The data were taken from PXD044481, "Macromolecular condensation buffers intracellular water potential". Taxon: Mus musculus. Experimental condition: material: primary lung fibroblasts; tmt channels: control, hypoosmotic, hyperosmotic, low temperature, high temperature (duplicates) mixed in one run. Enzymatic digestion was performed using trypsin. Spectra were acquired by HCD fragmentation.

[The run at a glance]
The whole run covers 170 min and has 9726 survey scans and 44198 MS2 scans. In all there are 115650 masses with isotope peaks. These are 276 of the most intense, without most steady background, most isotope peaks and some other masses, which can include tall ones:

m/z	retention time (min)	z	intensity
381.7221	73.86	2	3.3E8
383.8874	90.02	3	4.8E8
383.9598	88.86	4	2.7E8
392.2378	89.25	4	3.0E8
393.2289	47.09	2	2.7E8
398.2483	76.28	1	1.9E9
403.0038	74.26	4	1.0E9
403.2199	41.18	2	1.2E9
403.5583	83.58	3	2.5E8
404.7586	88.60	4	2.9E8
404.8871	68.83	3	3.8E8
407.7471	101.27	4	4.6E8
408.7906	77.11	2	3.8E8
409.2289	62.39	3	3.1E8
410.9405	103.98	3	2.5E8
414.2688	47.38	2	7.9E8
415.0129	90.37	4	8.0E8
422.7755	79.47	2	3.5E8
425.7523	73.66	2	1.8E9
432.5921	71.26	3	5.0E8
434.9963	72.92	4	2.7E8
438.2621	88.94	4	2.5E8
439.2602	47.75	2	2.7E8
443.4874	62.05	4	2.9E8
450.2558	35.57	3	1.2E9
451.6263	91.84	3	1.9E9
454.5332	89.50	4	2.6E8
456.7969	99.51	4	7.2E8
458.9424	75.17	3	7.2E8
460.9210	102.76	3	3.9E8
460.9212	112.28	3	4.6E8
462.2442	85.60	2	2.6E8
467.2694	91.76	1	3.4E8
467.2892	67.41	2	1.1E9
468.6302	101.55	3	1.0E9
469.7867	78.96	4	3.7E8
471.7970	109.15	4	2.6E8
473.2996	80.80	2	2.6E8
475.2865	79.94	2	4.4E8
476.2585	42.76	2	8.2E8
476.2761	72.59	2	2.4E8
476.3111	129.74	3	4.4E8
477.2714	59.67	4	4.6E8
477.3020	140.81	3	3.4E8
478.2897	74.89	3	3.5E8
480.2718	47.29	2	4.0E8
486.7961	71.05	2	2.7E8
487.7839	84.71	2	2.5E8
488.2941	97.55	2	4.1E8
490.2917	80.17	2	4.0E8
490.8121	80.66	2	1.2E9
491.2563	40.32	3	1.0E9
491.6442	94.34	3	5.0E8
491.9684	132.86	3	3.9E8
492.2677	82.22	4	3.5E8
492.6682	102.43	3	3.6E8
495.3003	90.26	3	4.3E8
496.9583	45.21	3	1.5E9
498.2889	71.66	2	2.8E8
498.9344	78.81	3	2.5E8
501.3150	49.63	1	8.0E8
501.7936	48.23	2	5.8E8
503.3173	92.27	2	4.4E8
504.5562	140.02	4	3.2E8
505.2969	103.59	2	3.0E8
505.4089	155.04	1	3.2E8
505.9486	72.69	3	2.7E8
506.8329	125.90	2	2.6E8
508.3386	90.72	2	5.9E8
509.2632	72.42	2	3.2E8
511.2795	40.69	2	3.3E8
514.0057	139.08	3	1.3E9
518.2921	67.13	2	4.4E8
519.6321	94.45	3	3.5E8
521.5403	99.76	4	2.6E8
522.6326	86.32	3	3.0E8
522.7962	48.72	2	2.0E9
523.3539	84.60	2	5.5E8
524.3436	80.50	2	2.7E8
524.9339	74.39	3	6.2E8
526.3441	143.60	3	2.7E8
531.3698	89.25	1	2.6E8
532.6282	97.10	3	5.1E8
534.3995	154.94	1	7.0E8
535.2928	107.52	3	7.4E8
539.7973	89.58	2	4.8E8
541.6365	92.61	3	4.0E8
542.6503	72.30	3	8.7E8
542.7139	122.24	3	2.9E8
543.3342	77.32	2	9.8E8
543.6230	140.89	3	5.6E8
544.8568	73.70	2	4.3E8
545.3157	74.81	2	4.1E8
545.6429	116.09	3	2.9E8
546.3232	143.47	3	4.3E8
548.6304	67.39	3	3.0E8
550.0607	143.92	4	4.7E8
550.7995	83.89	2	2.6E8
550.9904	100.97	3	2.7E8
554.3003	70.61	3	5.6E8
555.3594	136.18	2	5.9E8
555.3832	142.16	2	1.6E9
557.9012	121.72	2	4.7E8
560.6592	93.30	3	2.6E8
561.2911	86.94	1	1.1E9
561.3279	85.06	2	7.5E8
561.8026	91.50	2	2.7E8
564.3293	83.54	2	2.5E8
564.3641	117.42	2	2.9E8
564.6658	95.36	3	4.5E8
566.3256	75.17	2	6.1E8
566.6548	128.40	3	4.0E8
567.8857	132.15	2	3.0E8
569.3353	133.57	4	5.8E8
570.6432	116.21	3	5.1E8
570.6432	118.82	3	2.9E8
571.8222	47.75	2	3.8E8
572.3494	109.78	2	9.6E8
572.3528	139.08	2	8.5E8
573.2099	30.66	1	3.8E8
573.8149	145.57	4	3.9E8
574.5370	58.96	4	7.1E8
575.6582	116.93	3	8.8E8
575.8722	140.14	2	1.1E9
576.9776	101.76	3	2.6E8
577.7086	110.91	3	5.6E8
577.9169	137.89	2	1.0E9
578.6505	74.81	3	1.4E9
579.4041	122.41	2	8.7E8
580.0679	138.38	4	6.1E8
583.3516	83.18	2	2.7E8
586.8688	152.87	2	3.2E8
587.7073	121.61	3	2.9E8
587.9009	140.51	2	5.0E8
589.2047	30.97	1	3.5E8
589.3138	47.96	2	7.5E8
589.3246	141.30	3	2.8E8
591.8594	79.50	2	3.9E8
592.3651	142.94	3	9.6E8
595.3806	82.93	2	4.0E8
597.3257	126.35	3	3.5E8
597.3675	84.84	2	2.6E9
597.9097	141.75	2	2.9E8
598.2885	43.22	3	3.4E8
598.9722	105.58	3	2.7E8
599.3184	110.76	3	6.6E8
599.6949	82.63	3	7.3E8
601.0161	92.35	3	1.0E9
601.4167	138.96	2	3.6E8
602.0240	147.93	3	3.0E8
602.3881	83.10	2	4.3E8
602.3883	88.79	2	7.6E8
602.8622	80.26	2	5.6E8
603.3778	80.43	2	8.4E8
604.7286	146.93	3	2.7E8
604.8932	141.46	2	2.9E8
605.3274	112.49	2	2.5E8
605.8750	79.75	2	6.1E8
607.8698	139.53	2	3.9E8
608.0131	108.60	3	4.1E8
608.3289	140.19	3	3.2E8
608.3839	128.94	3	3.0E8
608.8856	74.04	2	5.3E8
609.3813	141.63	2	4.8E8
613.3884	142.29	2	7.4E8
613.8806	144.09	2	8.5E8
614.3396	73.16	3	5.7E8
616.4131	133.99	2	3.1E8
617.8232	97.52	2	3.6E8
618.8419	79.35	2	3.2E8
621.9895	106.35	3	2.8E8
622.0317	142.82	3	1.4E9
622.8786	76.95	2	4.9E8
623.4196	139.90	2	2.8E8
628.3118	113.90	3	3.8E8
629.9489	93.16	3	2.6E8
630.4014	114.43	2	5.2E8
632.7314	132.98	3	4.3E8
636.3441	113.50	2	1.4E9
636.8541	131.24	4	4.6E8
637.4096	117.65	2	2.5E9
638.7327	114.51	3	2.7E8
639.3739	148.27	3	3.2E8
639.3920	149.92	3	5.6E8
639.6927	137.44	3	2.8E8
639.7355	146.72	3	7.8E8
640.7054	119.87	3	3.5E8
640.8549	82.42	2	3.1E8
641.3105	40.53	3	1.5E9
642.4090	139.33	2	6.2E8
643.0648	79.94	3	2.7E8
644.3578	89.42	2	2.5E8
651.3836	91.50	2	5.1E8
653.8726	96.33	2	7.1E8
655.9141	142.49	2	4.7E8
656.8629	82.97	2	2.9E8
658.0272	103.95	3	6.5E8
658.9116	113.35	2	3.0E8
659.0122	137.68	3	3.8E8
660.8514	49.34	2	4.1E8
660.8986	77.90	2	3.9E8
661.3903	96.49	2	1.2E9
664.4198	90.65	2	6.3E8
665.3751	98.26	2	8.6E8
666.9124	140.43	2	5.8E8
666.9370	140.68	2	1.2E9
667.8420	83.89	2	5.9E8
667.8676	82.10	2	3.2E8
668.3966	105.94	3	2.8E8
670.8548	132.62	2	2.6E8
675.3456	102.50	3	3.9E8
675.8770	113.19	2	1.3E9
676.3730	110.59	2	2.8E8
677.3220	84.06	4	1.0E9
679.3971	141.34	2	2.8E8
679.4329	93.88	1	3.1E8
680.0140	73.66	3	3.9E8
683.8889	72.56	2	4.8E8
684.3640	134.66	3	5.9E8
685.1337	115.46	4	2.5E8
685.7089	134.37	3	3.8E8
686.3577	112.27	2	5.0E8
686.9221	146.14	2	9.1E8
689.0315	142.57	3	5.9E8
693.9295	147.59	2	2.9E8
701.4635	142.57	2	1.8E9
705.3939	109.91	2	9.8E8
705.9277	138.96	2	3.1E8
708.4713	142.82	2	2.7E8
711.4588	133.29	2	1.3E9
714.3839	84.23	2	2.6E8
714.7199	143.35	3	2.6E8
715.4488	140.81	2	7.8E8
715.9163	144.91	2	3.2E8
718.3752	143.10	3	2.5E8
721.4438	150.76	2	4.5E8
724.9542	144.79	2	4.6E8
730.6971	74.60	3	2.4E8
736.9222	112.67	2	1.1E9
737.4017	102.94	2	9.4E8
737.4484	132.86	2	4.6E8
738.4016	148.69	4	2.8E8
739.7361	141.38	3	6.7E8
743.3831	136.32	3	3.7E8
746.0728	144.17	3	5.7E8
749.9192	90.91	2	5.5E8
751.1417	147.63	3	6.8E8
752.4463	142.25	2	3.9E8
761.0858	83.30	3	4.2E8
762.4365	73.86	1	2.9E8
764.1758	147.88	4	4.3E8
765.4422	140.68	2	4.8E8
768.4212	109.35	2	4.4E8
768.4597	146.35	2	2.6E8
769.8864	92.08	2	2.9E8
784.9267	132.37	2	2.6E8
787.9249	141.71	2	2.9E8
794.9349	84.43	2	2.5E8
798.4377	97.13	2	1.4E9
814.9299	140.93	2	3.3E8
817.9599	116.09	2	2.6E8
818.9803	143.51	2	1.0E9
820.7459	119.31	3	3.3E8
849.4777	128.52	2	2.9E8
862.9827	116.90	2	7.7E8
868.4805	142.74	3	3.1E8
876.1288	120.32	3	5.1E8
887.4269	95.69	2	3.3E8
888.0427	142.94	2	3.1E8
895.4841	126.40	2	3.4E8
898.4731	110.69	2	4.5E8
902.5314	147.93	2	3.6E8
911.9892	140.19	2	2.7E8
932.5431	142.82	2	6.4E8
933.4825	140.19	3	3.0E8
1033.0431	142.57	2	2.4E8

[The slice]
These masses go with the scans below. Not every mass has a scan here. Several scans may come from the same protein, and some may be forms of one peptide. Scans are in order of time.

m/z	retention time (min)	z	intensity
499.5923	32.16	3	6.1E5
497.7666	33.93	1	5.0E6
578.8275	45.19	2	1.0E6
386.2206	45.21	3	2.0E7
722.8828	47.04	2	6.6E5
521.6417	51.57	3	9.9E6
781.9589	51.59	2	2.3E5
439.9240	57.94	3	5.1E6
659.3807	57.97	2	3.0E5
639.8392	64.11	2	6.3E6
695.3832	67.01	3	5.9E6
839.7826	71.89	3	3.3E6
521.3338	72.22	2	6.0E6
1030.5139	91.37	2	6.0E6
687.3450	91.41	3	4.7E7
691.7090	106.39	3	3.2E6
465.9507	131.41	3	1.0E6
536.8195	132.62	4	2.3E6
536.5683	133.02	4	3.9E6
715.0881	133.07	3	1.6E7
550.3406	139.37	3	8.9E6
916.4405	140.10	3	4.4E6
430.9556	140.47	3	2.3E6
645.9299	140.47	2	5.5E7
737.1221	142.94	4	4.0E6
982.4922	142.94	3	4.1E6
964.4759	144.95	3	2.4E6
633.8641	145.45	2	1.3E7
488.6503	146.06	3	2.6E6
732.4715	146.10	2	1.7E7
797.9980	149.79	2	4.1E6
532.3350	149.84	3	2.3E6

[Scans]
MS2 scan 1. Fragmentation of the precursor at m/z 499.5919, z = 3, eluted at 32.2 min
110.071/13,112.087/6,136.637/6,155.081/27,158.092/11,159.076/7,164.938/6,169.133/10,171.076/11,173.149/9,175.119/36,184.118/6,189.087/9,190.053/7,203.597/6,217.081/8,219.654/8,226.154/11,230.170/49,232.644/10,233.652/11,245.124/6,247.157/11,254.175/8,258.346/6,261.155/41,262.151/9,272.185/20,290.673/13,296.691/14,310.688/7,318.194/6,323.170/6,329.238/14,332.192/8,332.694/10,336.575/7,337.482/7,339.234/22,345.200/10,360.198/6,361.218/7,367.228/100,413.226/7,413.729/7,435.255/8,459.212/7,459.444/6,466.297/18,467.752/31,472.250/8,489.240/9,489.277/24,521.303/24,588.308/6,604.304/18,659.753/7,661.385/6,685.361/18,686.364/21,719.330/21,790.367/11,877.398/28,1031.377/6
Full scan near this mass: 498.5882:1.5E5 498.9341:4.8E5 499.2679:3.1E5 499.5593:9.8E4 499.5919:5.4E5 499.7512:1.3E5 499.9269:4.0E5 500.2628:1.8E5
What each peak is: [(110.071, "H immonium"), (112.087, "R-NH3 immonium"), (155.081, "internal-PG"), (158.092, "y1-NH3"), (159.076, "internal-SA"), (175.119, "y1"), (184.118, "b1 2+"), (230.170, "intact tag"), (232.644, "b2 2+"), (245.124, "y2-NH3"), (261.155, "b3 2+"), (262.151, "y2"), (310.688, "b4 2+"), (339.234, "a1"), (345.200, "b5-H2O 2+"), (361.218, "y3"), (367.228, "b1"), (472.250, "y4-NH3"), (489.277, "y4"), (521.303, "b3"), (604.304, "y5"), (719.330, "y6"), (790.367, "y7"), (877.398, "y8")]
Putative peptide: [TMT6plex]-HPGVSADDQVSR
Confidence in the match: high, 99%

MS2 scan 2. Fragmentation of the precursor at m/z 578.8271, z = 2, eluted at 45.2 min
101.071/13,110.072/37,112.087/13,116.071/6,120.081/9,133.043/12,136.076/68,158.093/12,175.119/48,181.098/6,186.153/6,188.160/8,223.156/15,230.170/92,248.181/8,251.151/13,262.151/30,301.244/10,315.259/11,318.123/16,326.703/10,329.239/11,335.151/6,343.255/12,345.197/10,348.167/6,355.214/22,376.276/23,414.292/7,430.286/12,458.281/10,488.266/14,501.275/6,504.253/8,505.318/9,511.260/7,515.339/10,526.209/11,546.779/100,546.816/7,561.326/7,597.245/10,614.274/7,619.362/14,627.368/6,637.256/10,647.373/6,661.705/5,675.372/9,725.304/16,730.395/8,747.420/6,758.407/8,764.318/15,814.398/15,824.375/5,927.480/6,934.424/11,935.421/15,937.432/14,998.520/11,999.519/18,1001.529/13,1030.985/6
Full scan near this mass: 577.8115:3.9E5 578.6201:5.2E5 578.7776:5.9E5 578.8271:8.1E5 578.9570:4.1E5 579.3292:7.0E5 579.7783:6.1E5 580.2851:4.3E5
What each peak is: [(110.072, "H immonium"), (112.087, "R-NH3 immonium"), (133.043, "C(cam) immonium"), (158.093, "y1-NH3"), (175.119, "y1"), (230.170, "intact tag"), (315.259, "a1"), (318.123, "y2-NH3"), (326.703, "b4 2+"), (335.151, "y2"), (343.255, "b1"), (355.214, "b5 2+"), (414.292, "b2"), (515.339, "b3"), (814.398, "y7")]
Putative peptide: [TMT6plex]-IATHGLC[Carbamidomethyl]R
Confidence in the match: high, 99%

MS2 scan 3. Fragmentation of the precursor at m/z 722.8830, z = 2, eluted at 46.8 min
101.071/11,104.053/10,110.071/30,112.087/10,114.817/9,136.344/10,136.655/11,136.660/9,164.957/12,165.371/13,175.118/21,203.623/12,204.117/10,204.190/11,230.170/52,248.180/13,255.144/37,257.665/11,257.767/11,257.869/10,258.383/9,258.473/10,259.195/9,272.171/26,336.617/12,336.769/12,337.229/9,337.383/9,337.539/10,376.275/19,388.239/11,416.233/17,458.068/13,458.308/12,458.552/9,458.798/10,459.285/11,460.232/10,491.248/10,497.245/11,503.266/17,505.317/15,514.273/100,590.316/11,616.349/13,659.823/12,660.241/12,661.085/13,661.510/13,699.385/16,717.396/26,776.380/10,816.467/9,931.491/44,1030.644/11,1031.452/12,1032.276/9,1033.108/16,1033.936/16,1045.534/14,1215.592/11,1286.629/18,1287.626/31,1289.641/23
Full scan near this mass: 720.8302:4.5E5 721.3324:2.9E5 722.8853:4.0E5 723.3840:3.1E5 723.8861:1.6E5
What each peak is: [(101.071, "Q immonium"), (112.087, "R-NH3 immonium"), (175.118, "y1"), (230.170, "intact tag"), (255.144, "y2-NH3"), (259.195, "a1"), (272.171, "y2"), (388.239, "a2"), (416.233, "b2"), (497.245, "y4-NH3"), (503.266, "b3"), (514.273, "y4"), (616.349, "b4"), (699.385, "b5-H2O"), (717.396, "b5"), (816.467, "b6"), (931.491, "b7"), (1045.534, "b8")]
Putative peptide: [TMT6plex]-GESLTVDNQPR
Confidence in the match: high, 99%

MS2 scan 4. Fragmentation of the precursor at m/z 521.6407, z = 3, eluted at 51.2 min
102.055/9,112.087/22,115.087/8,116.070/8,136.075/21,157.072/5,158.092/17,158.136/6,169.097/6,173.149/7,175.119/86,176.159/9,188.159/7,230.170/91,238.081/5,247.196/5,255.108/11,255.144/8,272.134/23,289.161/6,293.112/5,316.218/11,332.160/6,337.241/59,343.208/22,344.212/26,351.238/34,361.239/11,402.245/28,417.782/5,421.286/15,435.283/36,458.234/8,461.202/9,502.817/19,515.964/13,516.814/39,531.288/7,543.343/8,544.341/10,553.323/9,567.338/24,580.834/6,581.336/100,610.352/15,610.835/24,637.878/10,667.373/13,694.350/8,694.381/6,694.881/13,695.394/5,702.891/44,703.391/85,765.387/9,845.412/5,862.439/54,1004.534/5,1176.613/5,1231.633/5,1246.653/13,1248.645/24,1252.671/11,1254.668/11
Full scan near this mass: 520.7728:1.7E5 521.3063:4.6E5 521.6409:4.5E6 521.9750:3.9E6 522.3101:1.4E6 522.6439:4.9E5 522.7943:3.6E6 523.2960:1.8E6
What each peak is: [(102.055, "E immonium"), (112.087, "R-NH3 immonium"), (136.075, "Y immonium"), (158.092, "y1-NH3"), (169.097, "internal-PA"), (175.119, "y1"), (230.170, "intact tag"), (272.134, "y2-NH3"), (289.161, "y2"), (293.112, "internal-YE"), (316.218, "a1"), (332.160, "internal-PAY"), (344.212, "b1"), (351.238, "b2 2+"), (402.245, "y3"), (435.283, "b4 2+"), (461.202, "internal-PAYE"), (515.964, "prec-NH3 3+"), (516.814, "b5 2+"), (531.288, "y4"), (581.336, "b6 2+"), (610.352, "y8 2+"), (637.878, "b7 2+"), (694.350, "y5"), (765.387, "y6"), (845.412, "y7-NH3"), (862.439, "y7")]
Putative peptide: [TMT6plex]-NK[TMT6plex]PAYEINR
Confidence in the match: high, 99%

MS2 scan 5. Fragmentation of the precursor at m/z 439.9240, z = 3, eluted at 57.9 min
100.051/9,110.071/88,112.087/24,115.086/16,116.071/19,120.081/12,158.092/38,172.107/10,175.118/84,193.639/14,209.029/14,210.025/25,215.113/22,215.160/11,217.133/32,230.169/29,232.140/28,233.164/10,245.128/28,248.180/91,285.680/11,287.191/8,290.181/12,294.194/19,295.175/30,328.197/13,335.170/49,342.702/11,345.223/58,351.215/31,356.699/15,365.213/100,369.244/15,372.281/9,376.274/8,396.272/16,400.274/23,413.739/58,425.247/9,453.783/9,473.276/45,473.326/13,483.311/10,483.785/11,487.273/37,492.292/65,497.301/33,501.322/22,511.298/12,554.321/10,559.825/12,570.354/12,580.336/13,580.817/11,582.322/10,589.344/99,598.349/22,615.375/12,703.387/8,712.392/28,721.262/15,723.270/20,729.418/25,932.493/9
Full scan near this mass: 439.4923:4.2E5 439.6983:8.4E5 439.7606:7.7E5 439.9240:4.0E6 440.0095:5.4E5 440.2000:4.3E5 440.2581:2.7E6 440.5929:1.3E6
What each peak is: [(112.087, "R-NH3 immonium"), (120.081, "F immonium"), (158.092, "y1-NH3"), (175.118, "y1"), (193.639, "b1 2+"), (215.113, "y2-NH3"), (217.133, "internal-PF-CO"), (230.169, "intact tag"), (232.140, "y2"), (245.128, "internal-PF"), (295.175, "y5 2+"), (328.197, "y3-NH3"), (345.223, "y3"), (356.699, "b5-NH3 2+"), (365.213, "b5 2+"), (413.739, "b6 2+"), (487.273, "b7 2+"), (492.292, "y4"), (497.301, "b3-NH3"), (589.344, "y5"), (598.349, "b4-NH3"), (615.375, "b4"), (703.387, "y6"), (712.392, "b5-NH3"), (729.418, "b5"), (932.493, "y9")]
Putative peptide: [TMT6plex]-RAGTNPFIGR
Confidence in the match: high, 99%

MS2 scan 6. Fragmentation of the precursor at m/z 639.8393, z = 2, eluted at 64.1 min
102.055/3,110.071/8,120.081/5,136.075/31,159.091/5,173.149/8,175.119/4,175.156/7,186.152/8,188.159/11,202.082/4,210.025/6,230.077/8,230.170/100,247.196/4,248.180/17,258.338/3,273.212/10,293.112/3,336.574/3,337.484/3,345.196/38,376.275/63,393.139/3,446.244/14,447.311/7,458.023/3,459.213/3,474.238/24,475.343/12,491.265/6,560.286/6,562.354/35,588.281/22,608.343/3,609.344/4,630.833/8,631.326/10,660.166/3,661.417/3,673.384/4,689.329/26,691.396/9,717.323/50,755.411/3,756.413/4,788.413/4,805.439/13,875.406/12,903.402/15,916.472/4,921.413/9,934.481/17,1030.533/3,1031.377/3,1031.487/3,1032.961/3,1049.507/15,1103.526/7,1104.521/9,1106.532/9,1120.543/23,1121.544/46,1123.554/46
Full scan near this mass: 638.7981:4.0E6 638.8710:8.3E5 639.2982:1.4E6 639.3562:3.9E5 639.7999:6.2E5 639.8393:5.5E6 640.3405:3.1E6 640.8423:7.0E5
What each peak is: [(102.055, "E immonium"), (159.091, "W immonium"), (230.170, "intact tag"), (345.196, "b1"), (376.275, "y1"), (446.244, "a2"), (474.238, "b2"), (562.354, "y2"), (630.833, "prec-H2O 2+"), (631.326, "prec-NH3 2+"), (689.329, "a5"), (717.323, "b5"), (788.413, "y5-NH3"), (805.439, "y5"), (875.406, "a6"), (903.402, "b6"), (916.472, "y6-H2O"), (934.481, "y6")]
Putative peptide: [TMT6plex]-DEEGGWK[TMT6plex]
Confidence in the match: medium, 75%
Other possibilities: none of these [very low, 25%]

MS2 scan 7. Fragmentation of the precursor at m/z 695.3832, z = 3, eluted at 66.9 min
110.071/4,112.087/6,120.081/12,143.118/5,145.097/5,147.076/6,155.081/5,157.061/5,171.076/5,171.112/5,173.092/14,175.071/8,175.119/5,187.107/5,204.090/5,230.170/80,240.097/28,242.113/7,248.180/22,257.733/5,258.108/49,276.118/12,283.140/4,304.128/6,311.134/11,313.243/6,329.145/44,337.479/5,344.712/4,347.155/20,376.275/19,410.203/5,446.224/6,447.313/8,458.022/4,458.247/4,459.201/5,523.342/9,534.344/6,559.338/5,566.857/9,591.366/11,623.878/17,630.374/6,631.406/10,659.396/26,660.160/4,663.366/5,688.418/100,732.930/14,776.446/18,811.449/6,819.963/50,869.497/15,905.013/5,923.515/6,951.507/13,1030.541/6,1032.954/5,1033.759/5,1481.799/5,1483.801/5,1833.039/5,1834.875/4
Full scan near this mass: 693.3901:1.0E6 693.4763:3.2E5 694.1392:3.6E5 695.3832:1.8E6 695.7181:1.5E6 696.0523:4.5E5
What each peak is: [(120.081, "F immonium"), (143.118, "internal-AV-CO"), (145.097, "internal-TA-CO"), (147.076, "a2"), (155.081, "internal-PG"), (157.061, "b2-H2O"), (171.112, "internal-AV"), (173.092, "internal-TA"), (175.071, "b2"), (187.107, "internal-VS"), (230.170, "intact tag"), (242.113, "internal-PGS"), (258.108, "b3-H2O"), (276.118, "b3"), (329.145, "b4-H2O"), (344.712, "y5 2+"), (347.155, "b4"), (376.275, "y1"), (446.224, "b5"), (447.313, "y2"), (523.342, "y6 2+"), (534.344, "y3"), (559.338, "internal-NSK[TMT6plex]"), (566.857, "y7 2+"), (591.366, "y4"), (623.878, "y8 2+"), (630.374, "internal-ANSK[TMT6plex]"), (659.396, "y9 2+"), (688.418, "y5"), (732.930, "y10 2+"), (776.446, "y11 2+"), (811.449, "y12-NH3 2+"), (819.963, "y12 2+"), (869.497, "y13 2+"), (905.013, "y14 2+")]
Putative peptide: SSTAVSSFANSK[TMT6plex]PGSAK[TMT6plex]
Confidence in the match: high, 99%

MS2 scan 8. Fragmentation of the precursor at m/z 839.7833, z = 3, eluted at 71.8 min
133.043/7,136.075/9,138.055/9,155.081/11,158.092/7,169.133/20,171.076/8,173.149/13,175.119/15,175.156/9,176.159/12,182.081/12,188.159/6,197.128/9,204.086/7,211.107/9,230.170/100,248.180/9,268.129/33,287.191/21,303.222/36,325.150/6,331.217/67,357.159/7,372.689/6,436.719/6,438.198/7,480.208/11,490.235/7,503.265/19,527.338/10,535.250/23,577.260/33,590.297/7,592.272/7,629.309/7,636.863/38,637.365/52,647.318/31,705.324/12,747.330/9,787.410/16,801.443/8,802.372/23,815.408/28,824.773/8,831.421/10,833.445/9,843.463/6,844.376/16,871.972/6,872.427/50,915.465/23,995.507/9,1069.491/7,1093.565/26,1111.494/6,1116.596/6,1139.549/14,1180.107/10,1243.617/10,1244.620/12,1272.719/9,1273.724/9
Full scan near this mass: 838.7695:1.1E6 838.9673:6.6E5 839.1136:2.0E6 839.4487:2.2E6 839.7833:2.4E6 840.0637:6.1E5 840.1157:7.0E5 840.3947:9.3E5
What each peak is: [(133.043, "C(cam) immonium"), (158.092, "y1-NH3"), (175.119, "y1"), (230.170, "intact tag"), (303.222, "a1"), (331.217, "b1"), (357.159, "internal-PVC[Carbamidomethyl]"), (490.235, "y5"), (527.338, "b3"), (636.863, "y10 2+"), (637.365, "y10 2+ isotope"), (705.324, "y7"), (831.421, "b6"), (833.445, "prec-NH3 3+"), (915.465, "y9"), (1243.617, "b10"), (1244.620, "b10 isotope"), (1272.719, "y10"), (1273.724, "y10 isotope")]
Putative peptide: [TMT6plex]-TPVC[Carbamidomethyl]SGPVTDK[TMT6plex]PLSQGNSGR selected as M+2
Confidence in the match: fairly high, 90%

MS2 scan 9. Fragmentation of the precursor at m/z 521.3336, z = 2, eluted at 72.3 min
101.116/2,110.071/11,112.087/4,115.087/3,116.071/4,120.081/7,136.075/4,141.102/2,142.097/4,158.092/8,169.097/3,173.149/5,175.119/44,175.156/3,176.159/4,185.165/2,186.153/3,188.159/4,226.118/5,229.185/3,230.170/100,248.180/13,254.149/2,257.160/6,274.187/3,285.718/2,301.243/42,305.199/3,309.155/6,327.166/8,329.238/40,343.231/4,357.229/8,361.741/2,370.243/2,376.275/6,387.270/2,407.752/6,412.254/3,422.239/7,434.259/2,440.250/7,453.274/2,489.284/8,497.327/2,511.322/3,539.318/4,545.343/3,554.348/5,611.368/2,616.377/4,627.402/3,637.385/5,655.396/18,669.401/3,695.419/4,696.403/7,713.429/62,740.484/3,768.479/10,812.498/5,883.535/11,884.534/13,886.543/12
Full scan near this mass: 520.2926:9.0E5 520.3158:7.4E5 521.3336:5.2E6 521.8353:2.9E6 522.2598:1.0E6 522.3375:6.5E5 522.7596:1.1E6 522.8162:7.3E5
What each peak is: [(112.087, "R-NH3 immonium"), (141.102, "internal-PA-CO"), (158.092, "y1-NH3"), (169.097, "internal-PA"), (175.119, "y1"), (226.118, "internal-PAG"), (230.170, "intact tag"), (257.160, "y2-NH3"), (274.187, "y2"), (301.243, "a1"), (327.166, "internal-PAGT"), (329.238, "b1"), (370.243, "y3-NH3"), (387.270, "y3"), (440.250, "internal-PAGTL"), (497.327, "b3"), (539.318, "internal-PAGTLV"), (545.343, "y5"), (554.348, "b4"), (616.377, "y6"), (627.402, "a5"), (637.385, "b5-H2O"), (655.396, "b5"), (695.419, "y7-H2O"), (696.403, "y7-NH3"), (713.429, "y7"), (740.484, "a6"), (768.479, "b6")]
Putative peptide: [TMT6plex]-VPAGTLVR
Confidence in the match: high, 99%

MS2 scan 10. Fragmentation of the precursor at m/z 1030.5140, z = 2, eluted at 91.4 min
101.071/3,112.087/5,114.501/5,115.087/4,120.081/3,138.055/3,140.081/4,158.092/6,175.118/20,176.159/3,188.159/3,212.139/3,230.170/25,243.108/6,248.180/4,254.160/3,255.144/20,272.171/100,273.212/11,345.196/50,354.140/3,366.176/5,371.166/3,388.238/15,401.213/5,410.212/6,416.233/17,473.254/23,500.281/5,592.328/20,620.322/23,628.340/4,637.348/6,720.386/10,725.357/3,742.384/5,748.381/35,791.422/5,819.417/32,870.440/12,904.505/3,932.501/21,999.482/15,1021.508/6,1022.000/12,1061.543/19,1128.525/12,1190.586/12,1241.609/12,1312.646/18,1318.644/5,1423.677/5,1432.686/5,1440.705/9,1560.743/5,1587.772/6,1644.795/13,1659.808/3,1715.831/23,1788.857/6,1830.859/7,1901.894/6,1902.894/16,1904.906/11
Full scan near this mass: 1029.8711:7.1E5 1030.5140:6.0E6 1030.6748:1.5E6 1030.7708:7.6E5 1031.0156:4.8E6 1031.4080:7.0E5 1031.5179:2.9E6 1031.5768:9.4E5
What each peak is: [(101.071, "Q immonium"), (112.087, "R-NH3 immonium"), (120.081, "F immonium"), (158.092, "y1-NH3"), (175.118, "y1"), (230.170, "intact tag"), (243.108, "internal-QN"), (254.160, "y2-H2O"), (255.144, "y2-NH3"), (272.171, "y2"), (345.196, "b1"), (371.166, "internal-QNQ"), (388.238, "a2"), (401.213, "y3"), (416.233, "b2"), (473.254, "b3"), (500.281, "y4"), (592.328, "a4"), (620.322, "b4"), (628.340, "y5"), (720.386, "a5"), (725.357, "y6-NH3"), (742.384, "y6"), (748.381, "b5"), (791.422, "a6"), (819.417, "b6"), (870.440, "y7"), (904.505, "a7"), (932.501, "b7"), (999.482, "y8"), (1021.508, "prec-H2O 2+"), (1022.000, "prec-NH3 2+"), (1061.543, "b8"), (1128.525, "y9"), (1190.586, "b9"), (1241.609, "y10"), (1312.646, "y11"), (1318.644, "b10"), (1423.677, "y12-NH3"), (1432.686, "b11"), (1440.705, "y12"), (1560.743, "b12"), (1587.772, "y13"), (1644.795, "y14"), (1659.808, "b13"), (1715.831, "y15"), (1788.857, "b14")]
Putative peptide: [TMT6plex]-DAGFQALEEQNQVEPR
Confidence in the match: high, 99%

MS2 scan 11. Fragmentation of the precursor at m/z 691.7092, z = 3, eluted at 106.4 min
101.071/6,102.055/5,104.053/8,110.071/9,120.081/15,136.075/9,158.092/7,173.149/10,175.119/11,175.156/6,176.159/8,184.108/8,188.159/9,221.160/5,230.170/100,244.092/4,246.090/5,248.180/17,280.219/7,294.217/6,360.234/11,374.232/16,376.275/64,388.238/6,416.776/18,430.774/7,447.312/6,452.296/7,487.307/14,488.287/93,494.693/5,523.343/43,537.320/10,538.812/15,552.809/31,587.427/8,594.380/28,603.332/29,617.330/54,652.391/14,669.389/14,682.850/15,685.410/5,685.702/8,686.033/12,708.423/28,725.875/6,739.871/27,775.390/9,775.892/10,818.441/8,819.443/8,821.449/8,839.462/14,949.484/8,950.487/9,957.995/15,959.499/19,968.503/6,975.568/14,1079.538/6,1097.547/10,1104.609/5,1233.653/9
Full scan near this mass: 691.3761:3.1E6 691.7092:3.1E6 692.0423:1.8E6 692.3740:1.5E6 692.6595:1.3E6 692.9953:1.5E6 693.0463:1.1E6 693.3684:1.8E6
What each peak is: [(102.055, "E immonium"), (104.053, "M immonium"), (120.081, "F immonium"), (230.170, "intact tag"), (246.090, "internal-MN"), (294.217, "b1 2+"), (374.232, "b2 2+"), (376.275, "y1"), (430.774, "b3 2+"), (488.287, "b4 2+"), (523.343, "y2"), (552.809, "b5 2+"), (587.427, "b1"), (594.380, "y3"), (617.330, "b6 2+"), (682.850, "b7 2+"), (685.702, "prec-NH3 3+"), (686.033, "prec-NH3 3+ isotope"), (708.423, "y4"), (739.871, "b8 2+"), (775.390, "b9 2+"), (775.892, "b9 2+ isotope"), (839.462, "y5"), (950.487, "y6-H2O"), (968.503, "y6"), (975.568, "b4"), (1079.538, "y7-H2O"), (1097.547, "y7"), (1104.609, "b5"), (1233.653, "b6")]
Putative peptide: [TMT6plex]-K[TMT6plex]C[Carbamidomethyl]LDEEMNAFK[TMT6plex] selected as M+1
Confidence in the match: high, 99%

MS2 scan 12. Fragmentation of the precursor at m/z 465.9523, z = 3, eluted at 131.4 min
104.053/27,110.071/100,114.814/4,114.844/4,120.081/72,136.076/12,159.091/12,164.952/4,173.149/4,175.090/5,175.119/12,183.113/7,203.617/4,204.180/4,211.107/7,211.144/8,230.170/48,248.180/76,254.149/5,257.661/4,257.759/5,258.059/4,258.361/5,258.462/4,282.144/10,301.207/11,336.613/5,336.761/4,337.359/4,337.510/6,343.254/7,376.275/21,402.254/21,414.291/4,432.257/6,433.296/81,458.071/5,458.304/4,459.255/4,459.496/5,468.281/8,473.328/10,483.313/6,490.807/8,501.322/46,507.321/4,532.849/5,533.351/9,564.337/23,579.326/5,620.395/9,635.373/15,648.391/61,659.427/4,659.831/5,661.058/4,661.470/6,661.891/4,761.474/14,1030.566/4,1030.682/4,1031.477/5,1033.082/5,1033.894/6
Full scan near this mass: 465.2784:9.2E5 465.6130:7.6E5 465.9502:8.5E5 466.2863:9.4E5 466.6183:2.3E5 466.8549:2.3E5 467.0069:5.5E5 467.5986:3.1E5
What each peak is: [(104.053, "M immonium"), (120.081, "F immonium"), (230.170, "intact tag"), (301.207, "b1"), (376.275, "y1"), (402.254, "b2"), (433.296, "y2"), (473.328, "a3"), (483.313, "b3-H2O"), (501.322, "b3"), (564.337, "y3"), (620.395, "a4"), (635.373, "y4"), (648.391, "b4"), (761.474, "b5")]
Putative peptide: [TMT6plex]-ATVFLAMGK[TMT6plex]
Confidence in the match: high, 99%

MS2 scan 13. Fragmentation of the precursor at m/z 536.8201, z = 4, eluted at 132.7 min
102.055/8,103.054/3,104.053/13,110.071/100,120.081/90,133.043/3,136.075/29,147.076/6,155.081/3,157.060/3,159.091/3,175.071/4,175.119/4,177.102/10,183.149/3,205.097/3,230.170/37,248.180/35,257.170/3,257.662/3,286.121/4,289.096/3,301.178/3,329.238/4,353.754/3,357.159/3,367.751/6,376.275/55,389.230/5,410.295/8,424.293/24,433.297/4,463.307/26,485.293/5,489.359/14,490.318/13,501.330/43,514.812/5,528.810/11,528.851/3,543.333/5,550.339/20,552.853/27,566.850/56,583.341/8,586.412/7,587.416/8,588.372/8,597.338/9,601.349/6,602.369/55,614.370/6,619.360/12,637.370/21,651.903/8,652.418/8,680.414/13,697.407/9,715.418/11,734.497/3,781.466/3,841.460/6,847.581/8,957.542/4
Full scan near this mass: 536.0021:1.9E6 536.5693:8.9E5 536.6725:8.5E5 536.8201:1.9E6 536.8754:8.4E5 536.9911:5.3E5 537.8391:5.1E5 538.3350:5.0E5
What each peak is: [(104.053, "M immonium"), (120.081, "F immonium"), (147.076, "internal-SS-CO"), (155.081, "internal-PG"), (157.060, "internal-SS-H2O"), (175.071, "internal-SS"), (177.102, "internal-GF-CO"), (205.097, "internal-GF"), (230.170, "intact tag"), (286.121, "internal-PGM"), (357.159, "internal-PGMA"), (367.751, "b2 2+"), (376.275, "y1"), (424.293, "b3 2+"), (463.307, "y2"), (501.330, "b5 2+"), (550.339, "y3"), (566.850, "b6 2+"), (602.369, "b7 2+"), (619.360, "y4-H2O"), (637.370, "y4"), (651.903, "b8 2+"), (680.414, "b9 2+"), (734.497, "b2"), (841.460, "y6"), (847.581, "b3")]
Putative peptide: [TMT6plex]-K[TMT6plex]FLPGMAVGFSSSK[TMT6plex] selected as M+1
Confidence in the match: high, 99%

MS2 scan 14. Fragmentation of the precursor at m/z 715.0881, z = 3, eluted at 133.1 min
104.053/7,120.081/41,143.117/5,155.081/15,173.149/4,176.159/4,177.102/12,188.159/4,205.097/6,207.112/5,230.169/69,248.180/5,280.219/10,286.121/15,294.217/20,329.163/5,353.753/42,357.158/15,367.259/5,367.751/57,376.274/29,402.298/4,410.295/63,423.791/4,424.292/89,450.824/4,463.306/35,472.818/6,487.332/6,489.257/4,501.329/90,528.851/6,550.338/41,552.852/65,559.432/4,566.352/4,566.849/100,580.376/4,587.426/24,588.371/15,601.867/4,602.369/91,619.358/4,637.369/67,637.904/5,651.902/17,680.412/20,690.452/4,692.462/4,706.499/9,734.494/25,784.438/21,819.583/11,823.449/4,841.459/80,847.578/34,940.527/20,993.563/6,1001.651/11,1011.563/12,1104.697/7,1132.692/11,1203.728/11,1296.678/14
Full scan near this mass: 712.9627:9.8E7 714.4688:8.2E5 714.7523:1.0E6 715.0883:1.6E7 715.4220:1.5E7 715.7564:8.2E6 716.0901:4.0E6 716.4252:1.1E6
What each peak is: [(104.053, "M immonium"), (120.081, "F immonium"), (155.081, "internal-PG"), (177.102, "internal-GF-CO"), (205.097, "internal-GF"), (230.169, "intact tag"), (286.121, "internal-PGM"), (294.217, "b1 2+"), (357.158, "internal-PGMA"), (367.751, "b2 2+"), (376.274, "y1"), (424.292, "b3 2+"), (463.306, "y2"), (472.818, "b4 2+"), (501.329, "b5 2+"), (550.338, "y3"), (559.432, "a1"), (566.849, "b6 2+"), (587.426, "b1"), (602.369, "b7 2+"), (619.358, "y4-H2O"), (637.369, "y4"), (651.902, "b8 2+"), (680.412, "b9 2+"), (706.499, "a2"), (734.494, "b2"), (784.438, "y5"), (819.583, "a3"), (823.449, "y6-H2O"), (841.459, "y6"), (847.578, "b3"), (940.527, "y7"), (1001.651, "b5"), (1011.563, "y8"), (1104.697, "a6"), (1132.692, "b6"), (1203.728, "b7"), (1296.678, "y11")]
Putative peptide: [TMT6plex]-K[TMT6plex]FLPGMAVGFSSSK[TMT6plex]
Confidence in the match: high, 99%

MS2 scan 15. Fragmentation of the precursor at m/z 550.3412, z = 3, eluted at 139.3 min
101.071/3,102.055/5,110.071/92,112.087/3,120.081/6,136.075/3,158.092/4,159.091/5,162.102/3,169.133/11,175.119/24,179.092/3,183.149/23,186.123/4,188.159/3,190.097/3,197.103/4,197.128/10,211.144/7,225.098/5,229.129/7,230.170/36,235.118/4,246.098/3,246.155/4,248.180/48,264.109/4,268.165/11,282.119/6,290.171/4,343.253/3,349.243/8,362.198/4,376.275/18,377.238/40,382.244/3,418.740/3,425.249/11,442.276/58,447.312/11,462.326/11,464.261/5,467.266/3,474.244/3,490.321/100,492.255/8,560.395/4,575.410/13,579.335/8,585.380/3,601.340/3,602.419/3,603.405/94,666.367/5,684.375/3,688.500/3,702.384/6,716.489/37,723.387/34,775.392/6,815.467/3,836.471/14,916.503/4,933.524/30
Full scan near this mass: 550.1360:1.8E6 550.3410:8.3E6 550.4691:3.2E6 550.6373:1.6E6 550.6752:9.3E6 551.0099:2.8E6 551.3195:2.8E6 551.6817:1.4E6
What each peak is: [(110.071, "H immonium"), (112.087, "R-NH3 immonium"), (120.081, "F immonium"), (158.092, "y1-NH3"), (169.133, "internal-PV-CO"), (175.119, "y1"), (183.149, "internal-IP-CO"), (197.103, "internal-SH-CO"), (197.128, "internal-PV"), (211.144, "internal-IP"), (225.098, "internal-SH"), (229.129, "y2-NH3"), (230.170, "intact tag"), (235.118, "internal-HP"), (246.155, "y2"), (264.109, "internal-GSH-H2O"), (268.165, "internal-PLG"), (282.119, "internal-GSH"), (290.171, "y5 2+"), (349.243, "a1"), (362.198, "y7 2+"), (377.238, "b1"), (418.740, "y8 2+"), (425.249, "y4-NH3"), (442.276, "y4"), (462.326, "a2"), (467.266, "y9 2+"), (490.321, "b2"), (492.255, "internal-PLGSH"), (575.410, "a3"), (579.335, "y5"), (603.405, "b3"), (666.367, "y6"), (716.489, "b4"), (723.387, "y7"), (836.471, "y8"), (916.503, "y9-NH3"), (933.524, "y9")]
Putative peptide: [TMT6plex]-FLIIPLGSHPVAR
Confidence in the match: high, 99%

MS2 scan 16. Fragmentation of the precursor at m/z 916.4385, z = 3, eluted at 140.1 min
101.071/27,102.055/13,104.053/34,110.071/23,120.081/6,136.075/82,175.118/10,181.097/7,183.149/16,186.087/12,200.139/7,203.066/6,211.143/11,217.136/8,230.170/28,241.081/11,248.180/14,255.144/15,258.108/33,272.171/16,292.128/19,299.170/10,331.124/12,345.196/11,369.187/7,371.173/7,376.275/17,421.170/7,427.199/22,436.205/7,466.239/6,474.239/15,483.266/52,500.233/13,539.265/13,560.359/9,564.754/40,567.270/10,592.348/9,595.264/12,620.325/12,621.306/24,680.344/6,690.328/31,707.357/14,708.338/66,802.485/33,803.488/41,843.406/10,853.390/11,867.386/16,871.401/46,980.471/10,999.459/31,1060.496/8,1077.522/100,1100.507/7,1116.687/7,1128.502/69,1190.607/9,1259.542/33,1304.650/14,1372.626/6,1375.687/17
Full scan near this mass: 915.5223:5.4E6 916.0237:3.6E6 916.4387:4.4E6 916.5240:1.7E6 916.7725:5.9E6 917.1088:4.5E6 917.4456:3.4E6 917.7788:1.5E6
What each peak is: [(101.071, "Q immonium"), (102.055, "E immonium"), (104.053, "M immonium"), (110.071, "H immonium"), (120.081, "F immonium"), (136.075, "Y immonium"), (175.118, "y1"), (183.149, "internal-LP-CO"), (186.087, "internal-AN"), (211.143, "internal-LP"), (230.170, "intact tag"), (255.144, "y2-NH3"), (258.108, "internal-QE"), (272.171, "y2"), (292.128, "internal-YQ"), (299.170, "internal-IAN"), (345.196, "b1"), (369.187, "y3-NH3"), (371.173, "internal-PLC[Carbamidomethyl]"), (421.170, "internal-YQE"), (466.239, "y4-NH3"), (474.239, "b2"), (483.266, "y4"), (539.265, "y9 2+"), (595.264, "internal-PLC[Carbamidomethyl]SH"), (620.325, "y5"), (621.306, "b3"), (680.344, "a4"), (690.328, "b4-H2O"), (707.357, "y6"), (708.338, "b4"), (843.406, "a5"), (853.390, "b5-H2O"), (867.386, "y7"), (871.401, "b5"), (980.471, "y8"), (999.459, "b6"), (1060.496, "y9-NH3"), (1077.522, "y9"), (1100.507, "a7"), (1128.502, "b7"), (1190.607, "y10"), (1259.542, "b8"), (1304.650, "y11"), (1372.626, "b9"), (1375.687, "y12")]
Putative peptide: [TMT6plex]-DEFSYQEMIANLPLC[Carbamidomethyl]SHPNPR
Confidence in the match: high, 99%

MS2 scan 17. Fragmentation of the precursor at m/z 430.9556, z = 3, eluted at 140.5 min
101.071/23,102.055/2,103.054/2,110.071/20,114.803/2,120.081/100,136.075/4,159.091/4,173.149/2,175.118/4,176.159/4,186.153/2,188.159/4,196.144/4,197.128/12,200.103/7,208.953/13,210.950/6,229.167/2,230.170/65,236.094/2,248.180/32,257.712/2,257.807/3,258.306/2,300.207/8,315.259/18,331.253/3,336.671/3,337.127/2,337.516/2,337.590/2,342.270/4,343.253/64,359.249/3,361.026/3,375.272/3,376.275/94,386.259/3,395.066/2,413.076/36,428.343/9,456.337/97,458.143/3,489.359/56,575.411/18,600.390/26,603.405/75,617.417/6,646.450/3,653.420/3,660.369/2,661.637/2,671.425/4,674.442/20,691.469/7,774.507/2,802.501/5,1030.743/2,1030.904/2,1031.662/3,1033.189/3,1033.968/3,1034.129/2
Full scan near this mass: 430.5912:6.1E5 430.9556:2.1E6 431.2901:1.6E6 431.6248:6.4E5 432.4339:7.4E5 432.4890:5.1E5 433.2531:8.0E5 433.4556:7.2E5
What each peak is: [(101.071, "Q immonium"), (120.081, "F immonium"), (200.103, "internal-AQ"), (230.170, "intact tag"), (315.259, "a1"), (343.253, "b1"), (359.249, "y1-NH3"), (376.275, "y1"), (428.343, "a2"), (456.337, "b2"), (489.359, "y2"), (575.411, "a3"), (600.390, "y3-NH3"), (603.405, "b3"), (617.417, "y3"), (646.450, "a4"), (671.425, "y4-NH3"), (674.442, "b4"), (774.507, "a5"), (802.501, "b5")]
Putative peptide: [TMT6plex]-LLFAQLK[TMT6plex]
Confidence in the match: high, 99%

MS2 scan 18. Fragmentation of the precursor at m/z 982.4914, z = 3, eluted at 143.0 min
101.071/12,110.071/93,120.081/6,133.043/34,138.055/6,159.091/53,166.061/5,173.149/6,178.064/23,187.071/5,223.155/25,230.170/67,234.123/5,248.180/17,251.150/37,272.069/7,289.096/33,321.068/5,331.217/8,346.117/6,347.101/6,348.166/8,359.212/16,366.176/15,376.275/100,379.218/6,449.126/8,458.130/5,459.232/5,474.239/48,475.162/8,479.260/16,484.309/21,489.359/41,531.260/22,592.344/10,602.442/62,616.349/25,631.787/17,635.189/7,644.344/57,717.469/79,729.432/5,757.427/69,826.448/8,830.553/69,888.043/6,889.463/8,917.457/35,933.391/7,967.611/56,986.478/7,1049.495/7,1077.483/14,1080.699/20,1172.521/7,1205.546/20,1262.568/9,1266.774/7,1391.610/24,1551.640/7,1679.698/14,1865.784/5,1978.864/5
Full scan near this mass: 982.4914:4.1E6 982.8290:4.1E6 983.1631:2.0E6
What each peak is: [(101.071, "Q immonium"), (110.071, "H immonium"), (133.043, "C(cam) immonium"), (159.091, "W immonium"), (187.071, "internal-GE"), (223.155, "internal-LH-CO"), (230.170, "intact tag"), (251.150, "internal-LH"), (289.096, "internal-C[Carbamidomethyl]Q"), (321.068, "internal-C[Carbamidomethyl]C[Carbamidomethyl]"), (331.217, "a1"), (346.117, "internal-C[Carbamidomethyl]QG"), (347.101, "internal-GEC[Carbamidomethyl]"), (359.212, "b1"), (366.176, "internal-HLD"), (376.275, "y1"), (449.126, "internal-C[Carbamidomethyl]C[Carbamidomethyl]Q"), (474.239, "b2"), (475.162, "internal-C[Carbamidomethyl]QGE"), (479.260, "internal-LHLD"), (484.309, "y6 2+"), (489.359, "y2"), (531.260, "b3"), (602.442, "y3"), (616.349, "a4"), (644.344, "b4"), (717.469, "y4"), (729.432, "a5"), (757.427, "b5"), (830.553, "y5"), (889.463, "a6"), (917.457, "b6"), (967.611, "y6"), (1049.495, "a7"), (1077.483, "b7"), (1080.699, "y7"), (1172.521, "b17 2+"), (1205.546, "b8"), (1262.568, "b9"), (1266.774, "y8"), (1391.610, "b10"), (1551.640, "b11"), (1679.698, "b12"), (1865.784, "b13"), (1978.864, "b14")]
Putative peptide: [TMT6plex]-EDGILC[Carbamidomethyl]C[Carbamidomethyl]QGEC[Carbamidomethyl]QWLHLDLIK[TMT6plex]
Confidence in the match: high, 99%

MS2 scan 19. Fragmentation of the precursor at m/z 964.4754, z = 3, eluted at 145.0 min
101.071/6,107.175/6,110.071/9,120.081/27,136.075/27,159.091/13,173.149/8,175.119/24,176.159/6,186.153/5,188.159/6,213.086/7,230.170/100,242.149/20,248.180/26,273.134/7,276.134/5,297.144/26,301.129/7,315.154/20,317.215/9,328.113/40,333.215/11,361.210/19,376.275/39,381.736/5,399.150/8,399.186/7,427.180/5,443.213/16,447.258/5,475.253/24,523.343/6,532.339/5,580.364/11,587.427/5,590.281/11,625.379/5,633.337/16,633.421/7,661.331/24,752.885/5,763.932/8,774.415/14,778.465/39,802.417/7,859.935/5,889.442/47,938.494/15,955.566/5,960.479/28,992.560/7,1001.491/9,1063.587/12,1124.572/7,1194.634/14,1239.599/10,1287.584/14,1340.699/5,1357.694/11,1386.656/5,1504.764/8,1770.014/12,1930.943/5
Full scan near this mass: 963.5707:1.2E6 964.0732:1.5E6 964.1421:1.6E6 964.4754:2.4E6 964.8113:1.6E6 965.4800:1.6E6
What each peak is: [(120.081, "F immonium"), (136.075, "Y immonium"), (159.091, "W immonium"), (213.086, "internal-PD"), (230.170, "intact tag"), (273.134, "internal-NW-CO"), (301.129, "internal-NW"), (317.215, "y3 2+"), (328.113, "internal-PDD"), (333.215, "a1"), (361.210, "b1"), (376.275, "y1"), (381.736, "y4 2+"), (399.150, "internal-DAPD"), (427.180, "internal-PDDV"), (447.258, "a2"), (475.253, "b2"), (633.337, "a3"), (633.421, "y3"), (661.331, "b3"), (752.885, "y10 2+"), (774.415, "b4"), (802.417, "y11 2+"), (859.935, "y12 2+"), (889.442, "b5"), (960.479, "b6"), (992.560, "y6"), (1001.491, "y15 2+"), (1063.587, "y7"), (1194.634, "y8"), (1287.584, "b9"), (1357.694, "y9"), (1386.656, "b10"), (1504.764, "y10"), (1930.943, "y14")]
Putative peptide: [TMT6plex]-MNWIDAPDDVFYMATEETRK[TMT6plex] selected as M+1
Confidence in the match: high, 99%

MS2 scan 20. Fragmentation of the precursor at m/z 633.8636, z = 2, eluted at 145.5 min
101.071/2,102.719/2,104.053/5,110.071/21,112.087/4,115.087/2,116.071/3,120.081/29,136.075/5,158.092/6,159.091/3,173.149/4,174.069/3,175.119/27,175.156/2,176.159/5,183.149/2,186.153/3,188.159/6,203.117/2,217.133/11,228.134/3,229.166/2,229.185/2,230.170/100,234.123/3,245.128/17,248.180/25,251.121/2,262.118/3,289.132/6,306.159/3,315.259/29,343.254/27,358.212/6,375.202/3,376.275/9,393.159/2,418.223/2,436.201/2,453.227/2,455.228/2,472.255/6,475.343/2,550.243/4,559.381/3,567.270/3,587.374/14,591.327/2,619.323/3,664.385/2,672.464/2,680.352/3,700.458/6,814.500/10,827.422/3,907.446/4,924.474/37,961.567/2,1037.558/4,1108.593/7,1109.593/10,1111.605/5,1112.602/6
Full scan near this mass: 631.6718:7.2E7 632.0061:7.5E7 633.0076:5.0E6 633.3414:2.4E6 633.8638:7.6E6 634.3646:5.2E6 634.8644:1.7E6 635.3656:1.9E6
What each peak is: [(104.053, "M immonium"), (112.087, "R-NH3 immonium"), (120.081, "F immonium"), (158.092, "y1-NH3"), (175.119, "y1"), (217.133, "internal-PF-CO"), (228.134, "internal-IN"), (230.170, "intact tag"), (234.123, "internal-NF-CO"), (245.128, "internal-PF"), (262.118, "internal-NF"), (289.132, "y2-NH3"), (306.159, "y2"), (315.259, "a1"), (343.254, "b1"), (358.212, "internal-PFI"), (375.202, "internal-FIN"), (393.159, "internal-NFM"), (436.201, "y3-NH3"), (453.227, "y3"), (472.255, "internal-PFIN"), (550.243, "y4-NH3"), (559.381, "a3"), (567.270, "y4"), (587.374, "b3"), (619.323, "internal-PFINF"), (672.464, "a4"), (680.352, "y5"), (700.458, "b4"), (814.500, "b5"), (827.422, "y6"), (907.446, "y7-NH3"), (924.474, "y7"), (961.567, "b6")]
Putative peptide: [TMT6plex]-LPFINFMR
Confidence in the match: high, 99%

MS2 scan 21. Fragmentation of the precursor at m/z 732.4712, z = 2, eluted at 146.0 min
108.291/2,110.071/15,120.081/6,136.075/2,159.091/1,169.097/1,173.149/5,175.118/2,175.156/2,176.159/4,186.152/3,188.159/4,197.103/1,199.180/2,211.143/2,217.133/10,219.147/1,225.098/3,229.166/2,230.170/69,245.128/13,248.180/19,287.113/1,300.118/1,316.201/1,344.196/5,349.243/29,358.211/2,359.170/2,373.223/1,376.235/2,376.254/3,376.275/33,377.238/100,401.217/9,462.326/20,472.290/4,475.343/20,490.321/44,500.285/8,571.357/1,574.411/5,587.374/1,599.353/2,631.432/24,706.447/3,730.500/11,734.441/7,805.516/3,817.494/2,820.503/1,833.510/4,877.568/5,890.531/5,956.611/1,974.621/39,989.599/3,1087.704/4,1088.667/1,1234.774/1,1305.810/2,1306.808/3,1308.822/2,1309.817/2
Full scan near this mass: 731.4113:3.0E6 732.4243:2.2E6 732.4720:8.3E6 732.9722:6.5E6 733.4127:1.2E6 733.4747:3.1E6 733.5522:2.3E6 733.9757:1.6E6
What each peak is: [(120.081, "F immonium"), (211.143, "internal-IP"), (217.133, "internal-PF-CO"), (230.170, "intact tag"), (245.128, "internal-PF"), (344.196, "internal-PFV"), (349.243, "a1"), (358.211, "internal-IPF"), (376.275, "y1"), (377.238, "b1"), (401.217, "internal-PFVG"), (462.326, "a2"), (475.343, "y2"), (490.321, "b2"), (500.285, "internal-PFVGV"), (574.411, "y3"), (587.374, "b3"), (599.353, "internal-PFVGVV"), (631.432, "y4"), (706.447, "a4"), (730.500, "y5"), (734.441, "b4"), (805.516, "a5"), (833.510, "b5"), (877.568, "y6"), (890.531, "b6"), (974.621, "y7"), (989.599, "b7"), (1087.704, "y8"), (1088.667, "b8")]
Putative peptide: [TMT6plex]-FIPFVGVVK[TMT6plex]
Confidence in the match: high, 99%

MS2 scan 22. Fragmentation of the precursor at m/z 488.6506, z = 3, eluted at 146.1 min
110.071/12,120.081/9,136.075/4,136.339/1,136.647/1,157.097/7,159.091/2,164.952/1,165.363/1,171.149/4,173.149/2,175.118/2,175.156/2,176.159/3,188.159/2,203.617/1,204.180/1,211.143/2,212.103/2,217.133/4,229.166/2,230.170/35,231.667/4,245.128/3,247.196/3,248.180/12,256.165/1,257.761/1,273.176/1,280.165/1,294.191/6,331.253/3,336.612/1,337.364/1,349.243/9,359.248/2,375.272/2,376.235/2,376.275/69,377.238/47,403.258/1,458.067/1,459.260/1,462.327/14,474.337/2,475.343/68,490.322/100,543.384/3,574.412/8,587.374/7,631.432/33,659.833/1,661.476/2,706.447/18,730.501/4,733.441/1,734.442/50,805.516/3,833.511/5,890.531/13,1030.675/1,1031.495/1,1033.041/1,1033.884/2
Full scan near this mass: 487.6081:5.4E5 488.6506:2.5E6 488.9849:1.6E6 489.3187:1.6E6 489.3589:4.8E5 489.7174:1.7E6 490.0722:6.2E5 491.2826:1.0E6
The same neutral mass as scan 21, at another charge and at about the same time. Shared peaks include that scan's b4, b5, b6, y1, y2, y3, y4 and y5.
What each peak is: [(120.081, "F immonium"), (157.097, "internal-VG"), (211.143, "internal-IP"), (217.133, "internal-PF-CO"), (230.170, "intact tag"), (245.128, "internal-PF"), (256.165, "internal-VGV"), (349.243, "a1"), (359.248, "y1-NH3"), (376.275, "y1"), (377.238, "b1"), (462.327, "a2"), (475.343, "y2"), (490.322, "b2"), (574.412, "y3"), (587.374, "b3"), (631.432, "y4"), (706.447, "a4"), (730.501, "y5"), (734.442, "b4"), (805.516, "a5"), (833.511, "b5"), (890.531, "b6")]
Putative peptide: [TMT6plex]-FIPFVGVVK[TMT6plex]
Confidence in the match: high, 99%

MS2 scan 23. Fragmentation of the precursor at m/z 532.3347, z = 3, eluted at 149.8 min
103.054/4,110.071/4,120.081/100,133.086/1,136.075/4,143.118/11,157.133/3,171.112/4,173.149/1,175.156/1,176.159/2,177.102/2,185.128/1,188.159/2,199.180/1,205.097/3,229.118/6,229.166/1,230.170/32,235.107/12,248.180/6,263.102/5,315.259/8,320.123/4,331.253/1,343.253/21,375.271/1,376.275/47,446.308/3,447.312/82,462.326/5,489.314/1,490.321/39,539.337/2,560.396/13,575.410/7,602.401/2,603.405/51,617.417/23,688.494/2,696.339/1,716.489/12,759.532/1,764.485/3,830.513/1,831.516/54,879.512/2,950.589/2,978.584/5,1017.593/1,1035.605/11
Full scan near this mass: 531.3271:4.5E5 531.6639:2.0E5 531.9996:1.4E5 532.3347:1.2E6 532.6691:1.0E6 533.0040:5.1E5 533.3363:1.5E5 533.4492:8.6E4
What each peak is: [(120.081, "F immonium"), (143.118, "internal-GL-CO"), (157.133, "internal-LA-CO"), (171.112, "internal-GL"), (177.102, "internal-FG-CO"), (185.128, "internal-LA"), (205.097, "internal-FG"), (229.118, "internal-ID"), (230.170, "intact tag"), (235.107, "internal-DF-CO"), (263.102, "internal-DF"), (315.259, "a1"), (320.123, "internal-DFG"), (343.253, "b1"), (376.275, "y1"), (447.312, "y2"), (462.326, "a2"), (490.321, "b2"), (560.396, "y3"), (575.410, "a3"), (603.405, "b3"), (617.417, "y4"), (688.494, "a4"), (716.489, "b4"), (764.485, "y5"), (831.516, "b5"), (879.512, "y6"), (950.589, "a6"), (978.584, "b6"), (1017.593, "b7-H2O"), (1035.605, "b7")]
Putative peptide: [TMT6plex]-LFLIDFGLAK[TMT6plex]
Confidence in the match: high, 99%

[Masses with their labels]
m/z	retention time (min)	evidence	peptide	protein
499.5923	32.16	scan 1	[TMT6plex]-HPGVSADDQVSR	Ugdh
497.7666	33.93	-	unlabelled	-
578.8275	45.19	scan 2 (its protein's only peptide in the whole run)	[TMT6plex]-IATHGLC[Carbamidomethyl]R	Fam91a1 (rests on one peptide)
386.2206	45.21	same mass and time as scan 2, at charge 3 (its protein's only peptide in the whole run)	[TMT6plex]-IATHGLC[Carbamidomethyl]R	Fam91a1 (rests on one peptide)
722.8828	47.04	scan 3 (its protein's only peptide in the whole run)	[TMT6plex]-GESLTVDNQPR	Exoc4 (rests on one peptide)
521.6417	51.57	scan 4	[TMT6plex]-NK[TMT6plex]PAYEINR	Mgp
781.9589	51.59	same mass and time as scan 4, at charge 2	[TMT6plex]-NK[TMT6plex]PAYEINR	Mgp
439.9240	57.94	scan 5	[TMT6plex]-RAGTNPFIGR	Smoc1
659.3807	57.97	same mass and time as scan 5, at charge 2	[TMT6plex]-RAGTNPFIGR	Smoc1
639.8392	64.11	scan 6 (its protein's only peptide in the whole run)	[TMT6plex]-DEEGGWK[TMT6plex] (uncertain)	Gmnc, if the peptide is right (rests on one peptide)
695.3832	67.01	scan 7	SSTAVSSFANSK[TMT6plex]PGSAK[TMT6plex]	Cul4b
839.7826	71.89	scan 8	[TMT6plex]-TPVC[Carbamidomethyl]SGPVTDK[TMT6plex]PLSQGNSGR selected as M+2	Smoc1
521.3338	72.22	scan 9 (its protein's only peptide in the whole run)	[TMT6plex]-VPAGTLVR	Ptgfrn (rests on one peptide)
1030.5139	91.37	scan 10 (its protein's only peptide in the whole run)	[TMT6plex]-DAGFQALEEQNQVEPR	Golim4 (rests on one peptide)
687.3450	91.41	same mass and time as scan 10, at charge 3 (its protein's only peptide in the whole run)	[TMT6plex]-DAGFQALEEQNQVEPR	Golim4 (rests on one peptide)
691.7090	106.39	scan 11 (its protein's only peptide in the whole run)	[TMT6plex]-K[TMT6plex]C[Carbamidomethyl]LDEEMNAFK[TMT6plex] selected as M+1	Septin6 (rests on one peptide)
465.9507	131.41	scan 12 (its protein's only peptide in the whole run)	[TMT6plex]-ATVFLAMGK[TMT6plex]	Dnajc3 (rests on one peptide)
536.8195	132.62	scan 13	[TMT6plex]-K[TMT6plex]FLPGMAVGFSSSK[TMT6plex] selected as M+1	Srm
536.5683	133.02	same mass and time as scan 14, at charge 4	[TMT6plex]-K[TMT6plex]FLPGMAVGFSSSK[TMT6plex]	Srm
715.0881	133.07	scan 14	[TMT6plex]-K[TMT6plex]FLPGMAVGFSSSK[TMT6plex]	Srm
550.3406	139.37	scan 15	[TMT6plex]-FLIIPLGSHPVAR	Pacs2
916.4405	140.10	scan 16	[TMT6plex]-DEFSYQEMIANLPLC[Carbamidomethyl]SHPNPR	Srm
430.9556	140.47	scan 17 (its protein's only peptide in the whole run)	[TMT6plex]-LLFAQLK[TMT6plex]	Vnn1 (rests on one peptide)
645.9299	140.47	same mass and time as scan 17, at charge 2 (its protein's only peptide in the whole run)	[TMT6plex]-LLFAQLK[TMT6plex]	Vnn1 (rests on one peptide)
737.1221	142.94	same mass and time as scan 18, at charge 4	[TMT6plex]-EDGILC[Carbamidomethyl]C[Carbamidomethyl]QGEC[Carbamidomethyl]QWLHLDLIK[TMT6plex]	Srm
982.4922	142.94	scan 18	[TMT6plex]-EDGILC[Carbamidomethyl]C[Carbamidomethyl]QGEC[Carbamidomethyl]QWLHLDLIK[TMT6plex]	Srm
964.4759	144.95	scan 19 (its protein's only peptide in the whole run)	[TMT6plex]-MNWIDAPDDVFYMATEETRK[TMT6plex] selected as M+1	Mta1 (rests on one peptide)
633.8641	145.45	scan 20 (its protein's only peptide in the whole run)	[TMT6plex]-LPFINFMR	Arsk (rests on one peptide)
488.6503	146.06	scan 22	[TMT6plex]-FIPFVGVVK[TMT6plex]	Pacs2
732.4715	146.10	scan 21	[TMT6plex]-FIPFVGVVK[TMT6plex]	Pacs2
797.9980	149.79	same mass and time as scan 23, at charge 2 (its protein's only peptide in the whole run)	[TMT6plex]-LFLIDFGLAK[TMT6plex]	Csnk1a1 (rests on one peptide)
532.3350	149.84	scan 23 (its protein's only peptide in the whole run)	[TMT6plex]-LFLIDFGLAK[TMT6plex]	Csnk1a1 (rests on one peptide)

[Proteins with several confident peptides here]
- Scans 5 and 8: 2 peptides of SPARC-related modular calcium-binding protein 1 (Smoc1, Q8BLY1). These scans cover residues 154-173 and 452-461 of its 463 residues.
- Scans 13, 14, 16 and 18: 3 peptides of Spermidine synthase (Srm, Q64674). These scans cover residues 75-95, 135-148 and 199-218 of its 302 residues.
- Scans 15, 21 and 22: 2 peptides of Phosphofurin acidic cluster sorting protein 2 (Pacs2, Q3V3Q7). These scans cover residues 555-567 and 643-651 of its 862 residues.